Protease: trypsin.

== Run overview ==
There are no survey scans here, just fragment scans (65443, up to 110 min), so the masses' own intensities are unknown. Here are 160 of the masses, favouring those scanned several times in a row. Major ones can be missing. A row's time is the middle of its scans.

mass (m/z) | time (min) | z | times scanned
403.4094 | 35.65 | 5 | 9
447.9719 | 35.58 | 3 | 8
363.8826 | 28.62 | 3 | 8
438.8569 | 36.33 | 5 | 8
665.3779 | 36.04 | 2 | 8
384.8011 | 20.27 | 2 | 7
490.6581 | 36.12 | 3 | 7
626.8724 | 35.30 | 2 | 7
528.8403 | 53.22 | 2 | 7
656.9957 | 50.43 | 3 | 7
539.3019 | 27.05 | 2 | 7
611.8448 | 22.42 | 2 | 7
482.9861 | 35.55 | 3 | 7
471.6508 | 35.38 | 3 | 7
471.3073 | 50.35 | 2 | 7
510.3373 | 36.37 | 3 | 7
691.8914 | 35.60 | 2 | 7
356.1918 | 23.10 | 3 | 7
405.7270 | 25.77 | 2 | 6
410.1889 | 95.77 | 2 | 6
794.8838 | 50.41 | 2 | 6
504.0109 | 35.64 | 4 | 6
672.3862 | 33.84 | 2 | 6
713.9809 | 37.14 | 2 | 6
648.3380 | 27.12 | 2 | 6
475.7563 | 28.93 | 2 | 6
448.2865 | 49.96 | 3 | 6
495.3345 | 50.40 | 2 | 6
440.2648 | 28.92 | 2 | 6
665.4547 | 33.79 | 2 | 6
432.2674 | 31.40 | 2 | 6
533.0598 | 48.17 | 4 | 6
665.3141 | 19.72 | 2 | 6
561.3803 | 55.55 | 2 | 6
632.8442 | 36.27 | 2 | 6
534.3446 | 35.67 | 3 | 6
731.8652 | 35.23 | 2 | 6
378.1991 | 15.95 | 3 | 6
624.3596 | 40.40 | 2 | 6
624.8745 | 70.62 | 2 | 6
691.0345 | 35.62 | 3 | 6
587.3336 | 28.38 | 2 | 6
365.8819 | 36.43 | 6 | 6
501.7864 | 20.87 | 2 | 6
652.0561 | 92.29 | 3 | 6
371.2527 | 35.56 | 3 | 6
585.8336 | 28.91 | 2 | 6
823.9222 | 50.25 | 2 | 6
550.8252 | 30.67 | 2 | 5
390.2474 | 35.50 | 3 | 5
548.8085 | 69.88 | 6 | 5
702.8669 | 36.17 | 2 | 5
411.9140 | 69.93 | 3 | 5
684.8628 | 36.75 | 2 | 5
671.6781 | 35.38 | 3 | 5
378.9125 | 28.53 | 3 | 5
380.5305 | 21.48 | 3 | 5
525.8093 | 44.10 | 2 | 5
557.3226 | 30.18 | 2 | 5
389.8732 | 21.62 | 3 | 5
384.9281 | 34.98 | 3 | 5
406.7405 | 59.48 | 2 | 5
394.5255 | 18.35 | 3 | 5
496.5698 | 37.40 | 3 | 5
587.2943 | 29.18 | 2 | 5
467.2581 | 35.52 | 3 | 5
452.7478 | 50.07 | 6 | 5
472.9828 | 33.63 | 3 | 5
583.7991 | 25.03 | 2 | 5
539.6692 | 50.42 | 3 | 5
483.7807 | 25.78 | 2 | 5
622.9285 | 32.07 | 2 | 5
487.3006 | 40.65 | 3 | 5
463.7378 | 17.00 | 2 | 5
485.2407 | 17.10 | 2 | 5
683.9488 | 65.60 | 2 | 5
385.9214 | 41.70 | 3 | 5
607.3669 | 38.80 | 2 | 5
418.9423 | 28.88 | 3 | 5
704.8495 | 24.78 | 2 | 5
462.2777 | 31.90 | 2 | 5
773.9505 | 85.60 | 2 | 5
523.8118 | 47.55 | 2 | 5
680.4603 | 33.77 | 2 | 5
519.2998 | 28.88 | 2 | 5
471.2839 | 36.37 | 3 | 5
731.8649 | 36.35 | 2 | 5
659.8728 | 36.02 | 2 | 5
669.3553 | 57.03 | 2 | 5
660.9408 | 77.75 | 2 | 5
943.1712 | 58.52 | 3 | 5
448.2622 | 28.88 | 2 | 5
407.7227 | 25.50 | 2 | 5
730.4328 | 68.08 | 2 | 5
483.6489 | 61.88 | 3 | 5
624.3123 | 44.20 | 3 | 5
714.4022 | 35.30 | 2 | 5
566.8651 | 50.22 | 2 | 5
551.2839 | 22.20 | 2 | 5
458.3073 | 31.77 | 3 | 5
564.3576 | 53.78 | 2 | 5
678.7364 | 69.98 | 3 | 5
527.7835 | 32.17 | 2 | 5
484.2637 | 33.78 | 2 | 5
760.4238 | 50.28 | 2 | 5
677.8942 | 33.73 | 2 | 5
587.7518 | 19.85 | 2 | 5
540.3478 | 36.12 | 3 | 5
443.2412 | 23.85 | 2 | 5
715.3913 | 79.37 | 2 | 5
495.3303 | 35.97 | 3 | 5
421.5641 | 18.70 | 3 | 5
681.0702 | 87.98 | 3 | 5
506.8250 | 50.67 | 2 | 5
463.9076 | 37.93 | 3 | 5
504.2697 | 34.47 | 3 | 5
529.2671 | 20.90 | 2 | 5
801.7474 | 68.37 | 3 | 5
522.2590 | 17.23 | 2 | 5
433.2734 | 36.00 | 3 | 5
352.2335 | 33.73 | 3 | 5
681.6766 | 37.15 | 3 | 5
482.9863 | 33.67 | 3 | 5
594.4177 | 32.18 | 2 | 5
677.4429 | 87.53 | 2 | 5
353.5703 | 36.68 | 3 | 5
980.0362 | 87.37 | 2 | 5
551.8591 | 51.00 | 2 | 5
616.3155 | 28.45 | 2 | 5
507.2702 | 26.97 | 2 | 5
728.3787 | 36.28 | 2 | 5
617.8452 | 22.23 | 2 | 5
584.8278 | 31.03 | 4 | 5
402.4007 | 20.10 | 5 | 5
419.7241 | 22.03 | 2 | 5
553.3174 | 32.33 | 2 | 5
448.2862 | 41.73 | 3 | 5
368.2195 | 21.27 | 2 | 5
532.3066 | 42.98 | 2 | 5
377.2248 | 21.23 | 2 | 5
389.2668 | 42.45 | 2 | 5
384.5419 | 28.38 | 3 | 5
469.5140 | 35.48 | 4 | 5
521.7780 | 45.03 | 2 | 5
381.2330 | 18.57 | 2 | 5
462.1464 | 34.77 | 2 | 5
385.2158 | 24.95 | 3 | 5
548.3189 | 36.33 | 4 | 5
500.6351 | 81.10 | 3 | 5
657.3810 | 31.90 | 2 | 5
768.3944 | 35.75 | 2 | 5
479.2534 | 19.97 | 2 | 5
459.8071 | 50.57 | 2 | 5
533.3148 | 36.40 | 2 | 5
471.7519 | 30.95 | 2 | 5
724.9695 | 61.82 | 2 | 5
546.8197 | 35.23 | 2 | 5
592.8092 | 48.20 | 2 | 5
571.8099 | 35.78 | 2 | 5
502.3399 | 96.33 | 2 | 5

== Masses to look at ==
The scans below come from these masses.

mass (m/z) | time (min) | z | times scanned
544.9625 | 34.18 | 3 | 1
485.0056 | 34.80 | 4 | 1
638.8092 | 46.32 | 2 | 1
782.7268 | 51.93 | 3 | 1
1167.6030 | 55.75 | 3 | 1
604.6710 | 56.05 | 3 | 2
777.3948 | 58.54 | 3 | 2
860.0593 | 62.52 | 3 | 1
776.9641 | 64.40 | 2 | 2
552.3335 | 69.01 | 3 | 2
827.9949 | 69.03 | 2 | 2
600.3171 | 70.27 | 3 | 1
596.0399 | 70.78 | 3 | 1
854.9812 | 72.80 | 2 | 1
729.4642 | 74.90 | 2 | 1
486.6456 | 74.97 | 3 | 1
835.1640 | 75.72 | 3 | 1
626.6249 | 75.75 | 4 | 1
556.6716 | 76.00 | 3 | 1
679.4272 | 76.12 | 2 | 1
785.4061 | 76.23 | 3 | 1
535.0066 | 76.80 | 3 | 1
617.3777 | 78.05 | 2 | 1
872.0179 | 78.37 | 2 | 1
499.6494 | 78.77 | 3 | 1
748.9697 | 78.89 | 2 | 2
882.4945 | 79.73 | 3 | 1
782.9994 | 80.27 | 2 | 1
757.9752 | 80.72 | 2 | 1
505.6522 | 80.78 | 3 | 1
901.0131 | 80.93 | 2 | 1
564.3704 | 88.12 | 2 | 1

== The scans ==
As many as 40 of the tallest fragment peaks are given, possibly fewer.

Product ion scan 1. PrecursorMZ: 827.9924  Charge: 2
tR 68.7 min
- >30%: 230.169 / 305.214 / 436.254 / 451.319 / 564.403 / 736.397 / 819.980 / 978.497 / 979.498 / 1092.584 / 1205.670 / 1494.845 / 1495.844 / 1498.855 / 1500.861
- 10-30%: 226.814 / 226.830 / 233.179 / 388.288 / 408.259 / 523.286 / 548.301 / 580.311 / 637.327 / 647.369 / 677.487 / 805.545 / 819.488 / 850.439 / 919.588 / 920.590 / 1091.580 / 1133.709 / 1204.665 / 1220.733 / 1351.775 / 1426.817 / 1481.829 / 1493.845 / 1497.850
Sequence: (+304.21)-MSGGVNQLLK(+304.21)
Confidence: high
Fragment annotation:
305.214 cleaved tag
408.259 a1
436.254 b1
451.319 y1
523.286 b2
564.403 y2
580.311 b3
637.327 b4
677.487 y3
736.397 b5
805.545 y4
850.439 b6
919.588 y5
920.590 y5 iso1
978.497 b7
1091.580 b8
1204.665 b9

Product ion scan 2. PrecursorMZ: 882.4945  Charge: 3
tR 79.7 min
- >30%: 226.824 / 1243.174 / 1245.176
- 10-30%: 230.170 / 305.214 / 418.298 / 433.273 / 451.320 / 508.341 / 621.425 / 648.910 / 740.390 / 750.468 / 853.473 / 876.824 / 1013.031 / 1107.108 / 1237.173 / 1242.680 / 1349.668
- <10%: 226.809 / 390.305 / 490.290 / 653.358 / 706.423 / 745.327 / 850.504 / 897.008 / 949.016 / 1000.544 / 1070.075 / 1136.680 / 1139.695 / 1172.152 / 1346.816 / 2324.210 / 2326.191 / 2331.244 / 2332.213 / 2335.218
Sequence: (+304.21)-QGYSLFSFDNK(+304.21)EIGK(+304.21)
Confidence: high
Fragment annotation:
305.214 cleaved tag
433.273 b1
451.320 y1
490.290 b2
508.341 y2
621.425 y3
648.910 y6^2
653.358 b3
706.423 y7^2
740.390 b4
750.468 y4
853.473 b5
876.824 p-NH3^3
897.008 y10^2
1000.544 b6
1013.031 b12^2
1070.075 y13-NH3^2
1107.108 y14^2
1349.668 b9

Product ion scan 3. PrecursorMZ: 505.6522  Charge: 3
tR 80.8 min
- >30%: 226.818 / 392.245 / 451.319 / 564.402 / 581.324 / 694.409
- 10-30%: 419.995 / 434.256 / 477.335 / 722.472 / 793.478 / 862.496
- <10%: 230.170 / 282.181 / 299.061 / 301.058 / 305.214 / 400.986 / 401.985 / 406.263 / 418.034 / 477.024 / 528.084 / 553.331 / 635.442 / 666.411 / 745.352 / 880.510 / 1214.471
Sequence: (+304.21)-EFIVSALK(+304.21)
Confidence: high
Fragment annotation:
305.214 cleaved tag
406.263 a1
434.256 b1
451.319 y1
553.331 a2
564.402 y2
581.324 b2
635.442 y3
666.411 a3
694.409 b3
722.472 y4
793.478 b4
862.496 b5-H2O
880.510 b5

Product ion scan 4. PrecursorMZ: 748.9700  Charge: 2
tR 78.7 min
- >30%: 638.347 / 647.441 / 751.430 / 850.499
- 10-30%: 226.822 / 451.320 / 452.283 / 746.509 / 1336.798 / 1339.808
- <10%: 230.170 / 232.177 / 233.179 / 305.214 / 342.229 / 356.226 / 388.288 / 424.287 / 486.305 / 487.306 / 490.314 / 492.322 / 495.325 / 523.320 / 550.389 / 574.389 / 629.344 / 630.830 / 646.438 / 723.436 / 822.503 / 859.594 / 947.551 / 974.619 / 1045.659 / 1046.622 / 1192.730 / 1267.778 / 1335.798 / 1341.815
Sequence: (+304.21)-FADIVPVK(+304.21)
Confidence: high
Fragment annotation:
305.214 cleaved tag
424.287 a1
451.320 y1
452.283 b1
495.325 a2
523.320 b2
550.389 y2
638.347 b3
647.441 y3
723.436 a4
746.509 y4
751.430 b4
822.503 a5
850.499 b5
859.594 y5
947.551 b6
974.619 y6
1045.659 y7
1046.622 b7

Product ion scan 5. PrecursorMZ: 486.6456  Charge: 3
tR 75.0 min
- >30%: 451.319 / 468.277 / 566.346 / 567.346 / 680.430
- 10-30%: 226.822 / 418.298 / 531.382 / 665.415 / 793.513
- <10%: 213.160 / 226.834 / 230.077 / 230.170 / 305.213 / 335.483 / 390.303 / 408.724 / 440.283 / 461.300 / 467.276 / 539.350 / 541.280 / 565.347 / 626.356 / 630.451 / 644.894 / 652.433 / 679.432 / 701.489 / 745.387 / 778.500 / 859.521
Sequence: (+304.21)-YVILVDK(+304.21)
Confidence: high
Fragment annotation:
213.160 int(VI)
305.213 cleaved tag
440.283 a1
451.319 y1
468.277 b1
539.350 a2
566.346 y2
567.346 b2
652.433 a3
665.415 y3
680.430 b3
778.500 y4
793.513 b4

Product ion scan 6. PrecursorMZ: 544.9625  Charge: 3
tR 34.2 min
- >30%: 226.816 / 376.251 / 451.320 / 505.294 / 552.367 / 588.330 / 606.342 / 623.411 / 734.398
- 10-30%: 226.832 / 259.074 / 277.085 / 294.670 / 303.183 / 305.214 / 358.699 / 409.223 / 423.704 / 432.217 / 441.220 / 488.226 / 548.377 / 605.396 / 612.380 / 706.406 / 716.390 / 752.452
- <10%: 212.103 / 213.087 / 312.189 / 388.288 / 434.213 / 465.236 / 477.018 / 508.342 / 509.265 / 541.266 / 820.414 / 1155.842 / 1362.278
Sequence: (+304.21)-AETQM(+15.99)EATK(+304.21)
Confidence: high
Fragment annotation:
259.074 int(M(+15.99)E-H2O)
277.085 int(M(+15.99)E)
305.214 cleaved tag
376.251 b1
451.320 y1
505.294 b2
552.367 y2
588.330 b3-H2O
605.396 y3-H2O
606.342 b3
706.406 a4
716.390 b4-H2O
734.398 b4
752.452 y4

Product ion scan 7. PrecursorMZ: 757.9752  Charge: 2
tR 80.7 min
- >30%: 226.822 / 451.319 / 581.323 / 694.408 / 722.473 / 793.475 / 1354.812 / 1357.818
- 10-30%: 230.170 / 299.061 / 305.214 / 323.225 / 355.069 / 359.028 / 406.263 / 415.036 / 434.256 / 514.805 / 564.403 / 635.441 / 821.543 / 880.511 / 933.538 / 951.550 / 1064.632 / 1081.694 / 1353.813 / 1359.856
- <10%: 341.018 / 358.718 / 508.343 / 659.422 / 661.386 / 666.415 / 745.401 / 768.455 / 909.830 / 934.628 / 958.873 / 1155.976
The same neutral mass as scan 3, in a different charge state and at about the same time. Shared peaks include scan 3's b2, b3, b4, b5, y1, y2, y3 and y4.
Sequence: (+304.21)-EFIVSALK(+304.21)
Confidence: high
Fragment annotation:
305.214 cleaved tag
406.263 a1
434.256 b1
451.319 y1
564.403 y2
581.323 b2
635.441 y3
666.415 a3
694.408 b3
722.473 y4
793.475 b4
821.543 y5
880.511 b5
933.538 b6-H2O
934.628 y6
951.550 b6
1064.632 b7
1081.694 y7

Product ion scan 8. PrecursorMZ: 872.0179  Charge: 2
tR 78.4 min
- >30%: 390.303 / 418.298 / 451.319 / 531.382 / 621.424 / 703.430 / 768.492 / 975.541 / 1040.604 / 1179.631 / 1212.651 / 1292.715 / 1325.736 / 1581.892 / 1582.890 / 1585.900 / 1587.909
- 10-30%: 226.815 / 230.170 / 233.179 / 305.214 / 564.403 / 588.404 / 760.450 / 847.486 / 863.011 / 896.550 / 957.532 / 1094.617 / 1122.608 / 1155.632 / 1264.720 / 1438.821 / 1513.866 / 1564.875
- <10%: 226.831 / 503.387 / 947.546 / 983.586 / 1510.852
Sequence: (+304.21)-LLGDGSQFGIK(+304.21)
Confidence: high
Fragment annotation:
305.214 cleaved tag
390.303 a1
418.298 b1
451.319 y1
503.387 a2
531.382 b2
564.403 y2
588.404 b3
621.424 y3
703.430 b4
760.450 b5
768.492 y4
847.486 b6
863.011 p-H2O^2
896.550 y5
947.546 a7
957.532 b7-H2O
975.541 b7
983.586 y6
1040.604 y7
1094.617 a8
1122.608 b8
1155.632 y8
1179.631 b9
1212.651 y9
1264.720 a10
1292.715 b10
1325.736 y10

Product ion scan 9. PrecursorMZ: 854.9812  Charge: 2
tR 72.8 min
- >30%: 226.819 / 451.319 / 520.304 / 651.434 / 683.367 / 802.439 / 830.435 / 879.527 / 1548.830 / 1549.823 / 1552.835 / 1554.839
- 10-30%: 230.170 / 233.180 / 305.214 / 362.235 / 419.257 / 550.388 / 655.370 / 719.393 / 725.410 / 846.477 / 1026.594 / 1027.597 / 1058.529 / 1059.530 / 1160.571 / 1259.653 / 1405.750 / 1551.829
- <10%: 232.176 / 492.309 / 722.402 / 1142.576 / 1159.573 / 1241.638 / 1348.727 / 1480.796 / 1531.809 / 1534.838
Sequence: (+304.21)-GGTYFPMTVK(+304.21)
Confidence: high
Fragment annotation:
305.214 cleaved tag
362.235 b1
419.257 b2
451.319 y1
492.309 a3
520.304 b3
550.388 y2
651.434 y3
655.370 a4
683.367 b4
802.439 a5
830.435 b5
879.527 y5
1026.594 y6
1058.529 b7
1059.530 b7 iso1
1159.573 b8

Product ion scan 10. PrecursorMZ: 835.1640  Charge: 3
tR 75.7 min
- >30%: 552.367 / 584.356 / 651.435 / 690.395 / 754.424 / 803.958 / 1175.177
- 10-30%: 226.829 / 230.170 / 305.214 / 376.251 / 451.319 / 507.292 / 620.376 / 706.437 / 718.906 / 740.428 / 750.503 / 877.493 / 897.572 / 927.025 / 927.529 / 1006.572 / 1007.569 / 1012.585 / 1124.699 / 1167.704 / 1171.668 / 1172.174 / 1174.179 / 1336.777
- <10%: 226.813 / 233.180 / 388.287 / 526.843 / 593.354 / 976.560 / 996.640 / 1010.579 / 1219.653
Sequence: (+304.21)-AMIK(+304.21)DPDGAVFVVTK(+304.21)
Confidence: high
Fragment annotation:
305.214 cleaved tag
376.251 b1
451.319 y1
507.292 b2
526.843 b4^2
552.367 y2
584.356 b5^2
620.376 b3
651.435 y3
690.395 b7^2
718.906 b8^2
750.503 y4
754.424 b9^2
803.958 b10^2
877.493 b11^2
897.572 y5
927.025 b12^2
927.529 b12^2 iso1
976.560 b13^2
996.640 y6
1124.699 y8
1167.704 b5
1336.777 y10

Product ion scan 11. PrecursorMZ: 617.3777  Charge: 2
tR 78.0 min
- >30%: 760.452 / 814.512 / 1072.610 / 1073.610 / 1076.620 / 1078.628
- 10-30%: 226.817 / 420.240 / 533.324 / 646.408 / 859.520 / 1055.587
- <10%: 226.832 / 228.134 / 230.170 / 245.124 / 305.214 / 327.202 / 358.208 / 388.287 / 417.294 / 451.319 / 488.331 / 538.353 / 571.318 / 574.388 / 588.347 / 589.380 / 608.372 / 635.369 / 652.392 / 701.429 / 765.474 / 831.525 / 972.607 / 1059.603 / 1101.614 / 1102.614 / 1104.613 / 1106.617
Sequence: (+304.21)-DILNVLSR
Confidence: high
Fragment annotation:
245.124 y2-NH3
305.214 cleaved tag
327.202 int(LNV)
358.208 y3-NH3
420.240 b1
533.324 b2
571.318 y5-NH3
588.347 y5
608.372 p-H2O^2
646.408 b3
701.429 y6
760.452 b4
814.512 y7
831.525 a5
859.520 b5
972.607 b6

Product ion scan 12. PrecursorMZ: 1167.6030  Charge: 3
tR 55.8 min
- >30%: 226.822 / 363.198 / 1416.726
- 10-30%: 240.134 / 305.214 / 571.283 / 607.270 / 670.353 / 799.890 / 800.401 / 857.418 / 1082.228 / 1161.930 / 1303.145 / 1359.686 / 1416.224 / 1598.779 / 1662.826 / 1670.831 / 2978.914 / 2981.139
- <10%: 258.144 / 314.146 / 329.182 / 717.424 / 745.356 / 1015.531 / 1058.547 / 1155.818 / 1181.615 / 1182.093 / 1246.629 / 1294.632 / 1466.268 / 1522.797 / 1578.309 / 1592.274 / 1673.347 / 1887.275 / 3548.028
Sequence: ASVAQNVILNETK(+304.21)DDATGNK(+304.21)TDEDSTR
Confidence: fairly high
Fragment annotation:
240.134 b3-H2O
258.144 b3
305.214 cleaved tag
314.146 int(AQN)
329.182 b4
363.198 y3
571.283 b6
607.270 y5
670.353 b7
799.890 y12^2
857.418 y13^2
1161.930 p-NH3^3
1181.615 y16^2
1294.632 y18-NH3^2
1303.145 y18^2
1359.686 y19^2
1416.224 y20^2
1416.726 y20^2 iso1
1522.797 y22^2
1578.309 y23-NH3^2
1598.779 y12

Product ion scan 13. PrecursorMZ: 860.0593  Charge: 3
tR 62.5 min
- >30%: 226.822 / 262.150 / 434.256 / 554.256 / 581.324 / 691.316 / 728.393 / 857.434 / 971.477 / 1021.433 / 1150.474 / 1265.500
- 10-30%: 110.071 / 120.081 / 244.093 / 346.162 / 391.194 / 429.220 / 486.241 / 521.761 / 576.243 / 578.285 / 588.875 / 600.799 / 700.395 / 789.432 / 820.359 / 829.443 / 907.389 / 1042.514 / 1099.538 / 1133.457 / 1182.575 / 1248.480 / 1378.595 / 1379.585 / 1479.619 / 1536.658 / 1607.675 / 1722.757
Sequence: (+304.21)-EFFENAGTLDENSEHYESR
Confidence: high
Fragment annotation:
110.071 imm. H
120.081 imm. F
244.093 int(EN)
262.150 y2
346.162 y5^2
391.194 y3
434.256 b1
554.256 y4
581.324 b2
691.316 y5
700.395 a3
728.393 b3
820.359 y6
829.443 a4
857.434 b4
907.389 y7
971.477 b5
1021.433 y8
1042.514 b6
1099.538 b7
1133.457 y9-NH3
1150.474 y9
1182.575 b8-H2O
1248.480 y10-NH3
1265.500 y10
1378.595 y11
1479.619 y12
1536.658 y13
1607.675 y14

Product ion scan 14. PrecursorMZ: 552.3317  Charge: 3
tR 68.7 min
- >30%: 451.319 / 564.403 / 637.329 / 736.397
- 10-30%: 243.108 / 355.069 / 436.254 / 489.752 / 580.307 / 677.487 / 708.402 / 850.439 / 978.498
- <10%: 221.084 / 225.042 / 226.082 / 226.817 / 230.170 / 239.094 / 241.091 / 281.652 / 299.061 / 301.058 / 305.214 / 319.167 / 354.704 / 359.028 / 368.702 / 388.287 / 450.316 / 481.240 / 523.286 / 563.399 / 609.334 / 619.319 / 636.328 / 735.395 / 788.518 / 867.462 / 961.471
The same neutral mass as scan 1, in a different charge state and at about the same time. Shared peaks include scan 1's b3, b4, b5, b6, b7, y1, y2 and y3.
Sequence: (+304.21)-MSGGVNQLLK(+304.21)
Confidence: high
Fragment annotation:
243.108 int(NQ)
305.214 cleaved tag
436.254 b1
451.319 y1
523.286 b2
564.403 y2
580.307 b3
609.334 a4
619.319 b4-H2O
637.329 b4
677.487 y3
708.402 a5
736.397 b5
788.518 y4-NH3
850.439 b6
961.471 b7-NH3
978.498 b7

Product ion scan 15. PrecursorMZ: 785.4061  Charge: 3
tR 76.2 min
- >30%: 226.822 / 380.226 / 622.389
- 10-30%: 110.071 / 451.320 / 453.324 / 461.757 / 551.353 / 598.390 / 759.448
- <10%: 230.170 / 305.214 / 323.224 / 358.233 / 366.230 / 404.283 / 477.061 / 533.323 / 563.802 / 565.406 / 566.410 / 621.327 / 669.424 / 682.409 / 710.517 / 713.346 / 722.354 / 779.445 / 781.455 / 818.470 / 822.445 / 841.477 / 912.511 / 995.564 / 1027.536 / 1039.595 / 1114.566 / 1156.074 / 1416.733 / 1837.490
Sequence: (+304.21)-VFAHYFGNSDAGDAFK(+304.21)
Confidence: high
Fragment annotation:
110.071 imm. H
305.214 cleaved tag
380.226 b4^2
404.283 b1
451.320 y1
461.757 b5^2
551.353 b2
563.802 b7^2
598.390 y2
622.389 b3
669.424 y3
713.346 b10-NH3^2
759.448 b4
841.477 y5
912.511 y6
1027.536 y7
1114.566 y8

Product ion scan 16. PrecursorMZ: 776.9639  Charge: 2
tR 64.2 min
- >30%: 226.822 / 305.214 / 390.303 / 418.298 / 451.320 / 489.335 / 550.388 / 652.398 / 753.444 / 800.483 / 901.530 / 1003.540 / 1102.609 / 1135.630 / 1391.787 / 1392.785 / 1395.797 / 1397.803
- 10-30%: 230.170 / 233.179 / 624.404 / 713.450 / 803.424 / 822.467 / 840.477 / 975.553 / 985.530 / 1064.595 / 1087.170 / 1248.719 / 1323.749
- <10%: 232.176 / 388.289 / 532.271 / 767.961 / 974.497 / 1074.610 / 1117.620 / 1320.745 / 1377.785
Sequence: (+304.21)-IAYTSYVK(+304.21)
Confidence: high
Fragment annotation:
305.214 cleaved tag
390.303 a1
418.298 b1
451.320 y1
489.335 b2
550.388 y2
624.404 a3
652.398 b3
713.450 y3
753.444 b4
767.961 p-H2O^2
800.483 y4
822.467 b5-H2O
840.477 b5
901.530 y5
985.530 b6-H2O
1003.540 b6
1064.595 y6
1074.610 a7
1102.609 b7
1117.620 y7-H2O
1135.630 y7

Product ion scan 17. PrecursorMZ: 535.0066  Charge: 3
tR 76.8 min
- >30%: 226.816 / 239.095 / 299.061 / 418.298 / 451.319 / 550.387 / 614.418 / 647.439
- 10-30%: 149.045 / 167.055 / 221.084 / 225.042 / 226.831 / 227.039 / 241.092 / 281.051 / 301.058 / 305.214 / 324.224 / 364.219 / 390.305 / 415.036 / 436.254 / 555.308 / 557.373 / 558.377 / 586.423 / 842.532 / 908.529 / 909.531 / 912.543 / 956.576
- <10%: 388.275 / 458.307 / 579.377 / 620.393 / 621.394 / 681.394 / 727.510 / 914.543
Sequence: (+304.21)-LPVLDNPVK(+304.21)
Confidence: high
Fragment annotation:
305.214 cleaved tag
324.224 y3^2
390.305 a1
418.298 b1
451.319 y1
550.387 y2
586.423 a3
614.418 b3
647.439 y3
727.510 b4
842.532 b5
956.576 b6

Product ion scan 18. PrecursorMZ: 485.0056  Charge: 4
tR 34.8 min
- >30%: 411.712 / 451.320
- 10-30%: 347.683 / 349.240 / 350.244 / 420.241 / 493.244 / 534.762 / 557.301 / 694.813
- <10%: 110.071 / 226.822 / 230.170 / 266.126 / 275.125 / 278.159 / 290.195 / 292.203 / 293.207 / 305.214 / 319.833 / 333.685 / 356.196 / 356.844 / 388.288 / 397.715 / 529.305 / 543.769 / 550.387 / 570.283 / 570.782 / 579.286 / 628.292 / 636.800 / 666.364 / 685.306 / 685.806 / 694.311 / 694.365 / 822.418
Sequence: (+304.21)-DHHQYTADDVK(+304.21)
Confidence: high
Fragment annotation:
110.071 imm. H
266.126 int(HQ)
275.125 int(HH)
305.214 cleaved tag
347.683 b3^2
411.712 b4^2
420.241 b1
451.320 y1
493.244 b5^2
529.305 a2
534.762 b6-H2O^2
543.769 b6^2
550.387 y2
557.301 b2
570.283 b7-H2O^2
570.782 b7-H2O^2 iso1
579.286 b7^2
628.292 b8-NH3^2
636.800 b8^2
666.364 a3
685.306 b9-H2O^2
685.806 b9-NH3^2
694.311 b9^2
694.365 b3
694.813 b9^2 iso1
822.418 b4

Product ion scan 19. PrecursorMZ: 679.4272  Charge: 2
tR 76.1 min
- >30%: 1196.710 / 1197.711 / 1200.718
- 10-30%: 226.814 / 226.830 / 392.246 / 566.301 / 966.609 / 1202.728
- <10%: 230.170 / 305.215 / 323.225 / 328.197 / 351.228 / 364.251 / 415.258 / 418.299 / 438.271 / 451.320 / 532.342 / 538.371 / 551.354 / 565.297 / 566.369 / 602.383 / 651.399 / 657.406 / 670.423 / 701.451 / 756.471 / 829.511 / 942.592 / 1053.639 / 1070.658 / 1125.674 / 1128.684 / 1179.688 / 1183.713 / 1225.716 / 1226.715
Sequence: (+304.21)-SPLVQLAGIR
Confidence: high
Fragment annotation:
305.215 cleaved tag
328.197 y3-NH3
364.251 a1
392.246 b1
438.271 int(PLVQ)
551.354 int(PLVQL)
602.383 b3
657.406 y6
670.423 p-H2O^2
701.451 b4
756.471 y7
829.511 b5
942.592 b6
966.609 y9
1070.658 b8

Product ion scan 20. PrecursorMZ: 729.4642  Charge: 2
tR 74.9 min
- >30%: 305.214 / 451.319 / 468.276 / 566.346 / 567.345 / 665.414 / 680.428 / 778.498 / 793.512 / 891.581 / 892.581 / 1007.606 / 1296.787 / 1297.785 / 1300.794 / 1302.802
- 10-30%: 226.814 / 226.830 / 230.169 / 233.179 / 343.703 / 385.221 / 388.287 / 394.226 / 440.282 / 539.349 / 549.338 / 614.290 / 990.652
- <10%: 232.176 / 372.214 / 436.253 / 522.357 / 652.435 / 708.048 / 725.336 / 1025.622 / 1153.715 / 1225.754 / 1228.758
Same neutral mass as scan 5, at another charge and at about the same time. The peaks in common include scan 5's b1, b2, b3, b4, y1, y2, y3 and y4.
Sequence: (+304.21)-YVILVDK(+304.21)
Confidence: high
Fragment annotation:
305.214 cleaved tag
440.282 a1
451.319 y1
468.276 b1
539.349 a2
549.338 b2-H2O
566.346 y2
567.345 b2
652.435 a3
665.414 y3
680.428 b3
778.498 y4
793.512 b4
891.581 y5
892.581 b5
990.652 y6
1007.606 b6

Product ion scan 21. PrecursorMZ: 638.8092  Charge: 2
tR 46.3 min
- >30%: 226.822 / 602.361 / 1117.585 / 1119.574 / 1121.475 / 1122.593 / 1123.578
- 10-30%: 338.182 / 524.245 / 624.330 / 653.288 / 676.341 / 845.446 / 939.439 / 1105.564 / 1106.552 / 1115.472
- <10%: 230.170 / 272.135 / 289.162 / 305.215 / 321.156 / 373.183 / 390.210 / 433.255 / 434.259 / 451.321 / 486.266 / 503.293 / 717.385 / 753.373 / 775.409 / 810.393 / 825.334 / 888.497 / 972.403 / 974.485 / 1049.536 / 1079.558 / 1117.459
Sequence: (+304.21)-FGDEGEYR
Confidence: high
Fragment annotation:
305.215 cleaved tag
321.156 y2-NH3
338.182 y2
524.245 y4
624.330 b3
653.288 y5
753.373 b4
810.393 b5
825.334 y7
939.439 b6

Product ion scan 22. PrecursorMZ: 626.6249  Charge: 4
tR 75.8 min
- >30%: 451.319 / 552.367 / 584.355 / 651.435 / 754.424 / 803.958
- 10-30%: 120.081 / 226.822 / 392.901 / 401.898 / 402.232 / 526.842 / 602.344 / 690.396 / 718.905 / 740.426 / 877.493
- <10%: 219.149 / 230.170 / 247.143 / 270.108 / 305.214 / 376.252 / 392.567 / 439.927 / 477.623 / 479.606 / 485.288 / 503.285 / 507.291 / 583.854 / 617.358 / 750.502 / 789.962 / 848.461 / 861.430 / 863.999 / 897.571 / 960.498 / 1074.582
The same neutral mass as scan 10, in a different charge state and at about the same time. The peaks in common include that scan's b9^2, b10^2, b11^2, y1, y2, y3, y4 and y5.
Sequence: (+304.21)-AMIK(+304.21)DPDGAVFVVTK(+304.21)
Confidence: high
Fragment annotation:
120.081 imm. F
219.149 int(VF-CO)
247.143 int(VF)
270.108 int(PDG)
305.214 cleaved tag
376.252 b1
451.319 y1
507.291 b2
526.842 b4^2
552.367 y2
584.355 b5^2
651.435 y3
690.396 b7^2
718.905 b8^2
750.502 y4
754.424 b9^2
803.958 b10^2
877.493 b11^2
897.571 y5

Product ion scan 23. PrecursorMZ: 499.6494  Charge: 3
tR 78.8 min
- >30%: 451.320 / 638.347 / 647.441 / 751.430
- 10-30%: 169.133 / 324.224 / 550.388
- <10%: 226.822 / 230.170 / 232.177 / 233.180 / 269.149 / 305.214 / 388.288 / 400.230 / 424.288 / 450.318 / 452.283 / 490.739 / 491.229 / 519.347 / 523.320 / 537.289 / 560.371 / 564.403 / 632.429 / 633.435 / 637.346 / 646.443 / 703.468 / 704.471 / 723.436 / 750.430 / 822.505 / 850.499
The same neutral mass as scan 4, at another charge and at about the same time. Recurring here: scan 4's b1, b2, b3, b4, b5, y1, y2 and y3.
Sequence: (+304.21)-FADIVPVK(+304.21)
Confidence: high
Fragment annotation:
305.214 cleaved tag
324.224 y3^2
424.288 a1
451.320 y1
452.283 b1
523.320 b2
550.388 y2
638.347 b3
647.441 y3
723.436 a4
751.430 b4
822.505 a5
850.499 b5

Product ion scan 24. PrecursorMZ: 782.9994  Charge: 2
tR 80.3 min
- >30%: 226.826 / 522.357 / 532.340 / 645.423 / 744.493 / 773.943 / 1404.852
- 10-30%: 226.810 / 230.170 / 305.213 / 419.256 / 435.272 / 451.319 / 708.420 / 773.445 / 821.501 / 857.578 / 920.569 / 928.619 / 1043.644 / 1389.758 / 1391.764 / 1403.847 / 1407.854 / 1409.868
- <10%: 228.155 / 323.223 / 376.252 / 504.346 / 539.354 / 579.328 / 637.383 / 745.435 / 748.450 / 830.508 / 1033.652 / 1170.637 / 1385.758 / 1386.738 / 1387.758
Sequence: (+304.21)-NLLVLADAK(+304.21)
Confidence: high
Fragment annotation:
305.213 cleaved tag
419.256 b1
451.319 y1
504.346 a2
522.357 y2
532.340 b2
637.383 y3
645.423 b3
708.420 y4
744.493 b4
821.501 y5
857.578 b5
920.569 y6
928.619 b6
1033.652 y7
1043.644 b7

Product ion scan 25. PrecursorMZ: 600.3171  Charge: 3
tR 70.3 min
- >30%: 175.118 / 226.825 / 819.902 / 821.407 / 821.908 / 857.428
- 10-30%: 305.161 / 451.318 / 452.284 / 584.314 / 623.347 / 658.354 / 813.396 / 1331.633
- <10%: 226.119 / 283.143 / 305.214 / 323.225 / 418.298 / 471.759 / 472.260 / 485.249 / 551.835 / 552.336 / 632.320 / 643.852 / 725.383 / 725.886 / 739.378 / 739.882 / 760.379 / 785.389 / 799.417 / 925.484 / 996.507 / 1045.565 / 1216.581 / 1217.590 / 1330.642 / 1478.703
Sequence: (+304.21)-FNGYRPQFYFR
Confidence: high
Fragment annotation:
175.118 y1
305.161 y2-NH3
305.214 cleaved tag
452.284 b1
471.759 b5^2
472.260 b5^2 iso1
485.249 y3
584.314 b7^2
623.347 b3
632.320 y4
739.378 b9^2
739.882 b9^2 iso1
760.379 y5
857.428 y6
925.484 b5-NH3
996.507 y7-NH3
1216.581 y9-NH3
1217.590 y9-NH3 iso1
1330.642 y10-NH3

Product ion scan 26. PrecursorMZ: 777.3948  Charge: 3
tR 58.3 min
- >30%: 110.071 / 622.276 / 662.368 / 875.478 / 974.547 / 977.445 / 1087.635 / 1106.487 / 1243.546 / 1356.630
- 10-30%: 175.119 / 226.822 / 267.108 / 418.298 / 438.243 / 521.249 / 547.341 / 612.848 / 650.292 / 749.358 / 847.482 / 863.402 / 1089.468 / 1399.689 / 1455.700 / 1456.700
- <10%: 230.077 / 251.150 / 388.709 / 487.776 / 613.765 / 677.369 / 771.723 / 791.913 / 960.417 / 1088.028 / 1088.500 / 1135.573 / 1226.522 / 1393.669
Sequence: (+304.21)-IEDNVVIHENNVENMTR
Confidence: high
Fragment annotation:
110.071 imm. H
175.119 y1
230.077 int(DN)
251.150 int(IH)
267.108 int(HE)
418.298 b1
521.249 y4
547.341 b2
612.848 b8^2
613.765 y10-NH3^2
622.276 y10^2
650.292 y5
662.368 b3
677.369 b9^2
749.358 y6
771.723 p-NH3^3
847.482 a5
863.402 y7
875.478 b5
960.417 y8-NH3
974.547 b6
977.445 y8
1087.635 b7
1089.468 y9-NH3
1106.487 y9
1226.522 y10-NH3
1243.546 y10
1356.630 y11
1455.700 y12
1456.700 y12 iso1

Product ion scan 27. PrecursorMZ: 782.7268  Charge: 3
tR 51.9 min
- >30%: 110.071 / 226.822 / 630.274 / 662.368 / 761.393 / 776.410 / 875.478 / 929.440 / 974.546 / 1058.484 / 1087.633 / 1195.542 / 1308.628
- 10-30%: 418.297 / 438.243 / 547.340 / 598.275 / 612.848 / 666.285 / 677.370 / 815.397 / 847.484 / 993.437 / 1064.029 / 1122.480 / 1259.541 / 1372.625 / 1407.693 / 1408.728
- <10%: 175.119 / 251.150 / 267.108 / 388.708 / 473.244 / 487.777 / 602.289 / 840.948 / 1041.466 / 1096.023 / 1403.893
Against scan 26, this peptide measures about 16.00 Da heavier. Recurring here: scan 26's b2, b3, b5, b6, b7, b8^2, b9^2 and y1. Moved by the same mass, divided by the ion's charge: that scan's y5 to 666.285, y8 to 993.437, y9 to 1122.480, y10 to 1259.541, y10^2 to 630.274.
Sequence: (+304.21)-IEDNVVIHENNVENM(+15.99)TR
Confidence: high
Fragment annotation:
110.071 imm. H
175.119 y1
251.150 int(IH)
267.108 int(HE)
418.297 b1
473.244 y4-CH4SO
547.340 b2
598.275 y10-CH4SO^2
602.289 y5-CH4SO
612.848 b8^2
630.274 y10^2
662.368 b3
666.285 y5
677.370 b9^2
761.393 p-CH4SO^3
776.410 b4
815.397 y7-CH4SO
840.948 b12^2
847.484 a5
875.478 b5
929.440 y8-CH4SO
974.546 b6
993.437 y8
1058.484 y9-CH4SO
1087.633 b7
1122.480 y9
1195.542 y10-CH4SO
1259.541 y10
1308.628 y11-CH4SO
1372.625 y11
1407.693 y12-CH4SO

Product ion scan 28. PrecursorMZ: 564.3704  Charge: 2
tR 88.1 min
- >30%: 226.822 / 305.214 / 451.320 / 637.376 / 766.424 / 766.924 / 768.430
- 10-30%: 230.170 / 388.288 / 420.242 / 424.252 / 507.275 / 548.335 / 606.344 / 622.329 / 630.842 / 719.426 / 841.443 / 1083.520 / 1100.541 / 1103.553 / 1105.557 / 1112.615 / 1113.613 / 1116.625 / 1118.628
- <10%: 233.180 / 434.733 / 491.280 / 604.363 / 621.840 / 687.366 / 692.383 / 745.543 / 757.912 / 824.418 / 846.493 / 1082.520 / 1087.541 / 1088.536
Sequence: no confident match

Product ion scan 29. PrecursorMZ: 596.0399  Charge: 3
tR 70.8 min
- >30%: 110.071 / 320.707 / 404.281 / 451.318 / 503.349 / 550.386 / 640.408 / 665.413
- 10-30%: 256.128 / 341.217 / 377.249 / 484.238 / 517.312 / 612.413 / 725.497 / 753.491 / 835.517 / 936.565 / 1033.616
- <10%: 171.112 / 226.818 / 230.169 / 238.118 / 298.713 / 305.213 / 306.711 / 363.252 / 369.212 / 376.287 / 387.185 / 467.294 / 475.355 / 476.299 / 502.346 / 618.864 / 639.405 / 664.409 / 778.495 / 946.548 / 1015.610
Sequence: (+304.21)-VVHLPTGIDVK(+304.21)
Confidence: medium
Alternative assignments: (+304.21)-VVHIPTGIDVK(+304.21) (very low)
Fragment annotation (top candidate):
110.071 imm. H
171.112 int(GI)
238.118 int(PTG-H2O)
256.128 int(PTG)
305.213 cleaved tag
320.707 b3^2
369.212 int(LPTG)
376.287 a1
377.249 b4^2
387.185 int(TGID)
404.281 b1
451.318 y1
467.294 b6-H2O^2
475.355 a2
476.299 b6^2
484.238 int(PTGID)
503.349 b2
517.312 y7^2
550.386 y2
612.413 a3
618.864 b9^2
640.408 b3
665.413 y3
725.497 a4
753.491 b4
778.495 y4
835.517 y5
936.565 y6
1015.610 y7-H2O
1033.616 y7

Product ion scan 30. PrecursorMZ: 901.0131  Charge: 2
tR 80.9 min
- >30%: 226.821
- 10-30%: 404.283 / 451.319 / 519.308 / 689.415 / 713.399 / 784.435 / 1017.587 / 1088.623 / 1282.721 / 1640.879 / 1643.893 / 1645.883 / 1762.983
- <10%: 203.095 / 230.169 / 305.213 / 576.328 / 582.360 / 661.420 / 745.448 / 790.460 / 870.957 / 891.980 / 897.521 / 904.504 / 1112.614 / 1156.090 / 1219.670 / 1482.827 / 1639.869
Sequence: (+304.21)-VN(+0.98)GITNLAMMK(+304.21)
Confidence: high
Fragment annotation:
305.213 cleaved tag
404.283 b1
451.319 y1
519.308 b2
576.328 b3
582.360 y2
661.420 a4
689.415 b4
713.399 y3
784.435 y4
790.460 b5
897.521 y5
904.504 b6
1017.587 b7
1088.623 b8
1112.614 y7
1219.670 b9
1282.721 y9

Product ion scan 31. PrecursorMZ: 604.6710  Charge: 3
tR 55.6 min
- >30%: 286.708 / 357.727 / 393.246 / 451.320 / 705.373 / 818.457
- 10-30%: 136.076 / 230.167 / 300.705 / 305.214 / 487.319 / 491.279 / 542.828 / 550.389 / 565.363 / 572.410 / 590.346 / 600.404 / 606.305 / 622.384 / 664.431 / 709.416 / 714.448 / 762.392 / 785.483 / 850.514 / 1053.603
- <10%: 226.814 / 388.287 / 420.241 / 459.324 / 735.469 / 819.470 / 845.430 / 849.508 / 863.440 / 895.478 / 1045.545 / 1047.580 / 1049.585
Sequence: (+304.21)-N(+0.98)GEVLVDASGNK(+304.21)
Confidence: high
Fragment annotation:
305.214 cleaved tag
420.241 b1
451.320 y1
565.363 y2
606.305 b3
622.384 y3
705.373 b4
709.416 y4
818.457 b5
895.478 y6

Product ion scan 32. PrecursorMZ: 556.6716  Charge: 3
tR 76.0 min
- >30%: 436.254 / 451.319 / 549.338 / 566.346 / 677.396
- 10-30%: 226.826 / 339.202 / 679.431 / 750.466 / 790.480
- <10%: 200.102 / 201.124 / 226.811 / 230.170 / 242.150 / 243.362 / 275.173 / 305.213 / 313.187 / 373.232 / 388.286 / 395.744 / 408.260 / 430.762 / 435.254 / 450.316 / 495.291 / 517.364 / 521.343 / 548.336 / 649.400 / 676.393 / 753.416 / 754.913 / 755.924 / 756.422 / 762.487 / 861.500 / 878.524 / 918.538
Sequence: (+304.21)-MIQIQALDK(+304.21)
Confidence: high
Fragment annotation:
200.102 int(QA)
242.150 int(IQ)
305.213 cleaved tag
313.187 int(IQA)
408.260 a1
430.762 y5-H2O^2
436.254 b1
451.319 y1
521.343 a2
548.336 y2-H2O
549.338 b2
566.346 y2
649.400 a3
677.396 b3
679.431 y3
750.466 y4
762.487 a4
790.480 b4
861.500 y5-NH3
878.524 y5
918.538 b5

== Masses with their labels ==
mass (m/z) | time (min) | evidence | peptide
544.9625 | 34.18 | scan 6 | (+304.21)-AETQM(+15.99)EATK(+304.21)
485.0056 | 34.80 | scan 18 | (+304.21)-DHHQYTADDVK(+304.21)
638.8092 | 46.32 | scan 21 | (+304.21)-FGDEGEYR
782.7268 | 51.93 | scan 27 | (+304.21)-IEDNVVIHENNVENM(+15.99)TR
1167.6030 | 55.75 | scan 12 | ASVAQNVILNETK(+304.21)DDATGNK(+304.21)TDEDSTR
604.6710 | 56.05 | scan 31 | (+304.21)-N(+0.98)GEVLVDASGNK(+304.21)
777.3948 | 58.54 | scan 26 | (+304.21)-IEDNVVIHENNVENMTR
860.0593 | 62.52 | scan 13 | (+304.21)-EFFENAGTLDENSEHYESR
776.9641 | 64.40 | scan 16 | (+304.21)-IAYTSYVK(+304.21)
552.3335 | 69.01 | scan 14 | (+304.21)-MSGGVNQLLK(+304.21)
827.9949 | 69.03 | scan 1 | (+304.21)-MSGGVNQLLK(+304.21)
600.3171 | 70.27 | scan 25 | (+304.21)-FNGYRPQFYFR
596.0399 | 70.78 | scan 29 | (+304.21)-VVHLPTGIDVK(+304.21) (I or L uncertain)
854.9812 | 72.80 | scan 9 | (+304.21)-GGTYFPMTVK(+304.21)
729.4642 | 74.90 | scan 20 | (+304.21)-YVILVDK(+304.21)
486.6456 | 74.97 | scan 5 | (+304.21)-YVILVDK(+304.21)
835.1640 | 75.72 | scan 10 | (+304.21)-AMIK(+304.21)DPDGAVFVVTK(+304.21)
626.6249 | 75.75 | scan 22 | (+304.21)-AMIK(+304.21)DPDGAVFVVTK(+304.21)
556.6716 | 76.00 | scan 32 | (+304.21)-MIQIQALDK(+304.21)
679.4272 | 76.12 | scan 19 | (+304.21)-SPLVQLAGIR
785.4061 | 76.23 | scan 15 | (+304.21)-VFAHYFGNSDAGDAFK(+304.21)
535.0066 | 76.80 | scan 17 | (+304.21)-LPVLDNPVK(+304.21)
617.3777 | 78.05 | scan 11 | (+304.21)-DILNVLSR
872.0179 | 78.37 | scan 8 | (+304.21)-LLGDGSQFGIK(+304.21)
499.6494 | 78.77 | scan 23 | (+304.21)-FADIVPVK(+304.21)
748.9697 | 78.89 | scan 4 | (+304.21)-FADIVPVK(+304.21)
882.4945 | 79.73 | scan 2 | (+304.21)-QGYSLFSFDNK(+304.21)EIGK(+304.21)
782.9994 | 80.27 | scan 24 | (+304.21)-NLLVLADAK(+304.21)
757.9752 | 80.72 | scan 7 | (+304.21)-EFIVSALK(+304.21)
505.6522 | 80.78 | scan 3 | (+304.21)-EFIVSALK(+304.21)
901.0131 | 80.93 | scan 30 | (+304.21)-VN(+0.98)GITNLAMMK(+304.21)
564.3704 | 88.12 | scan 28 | no label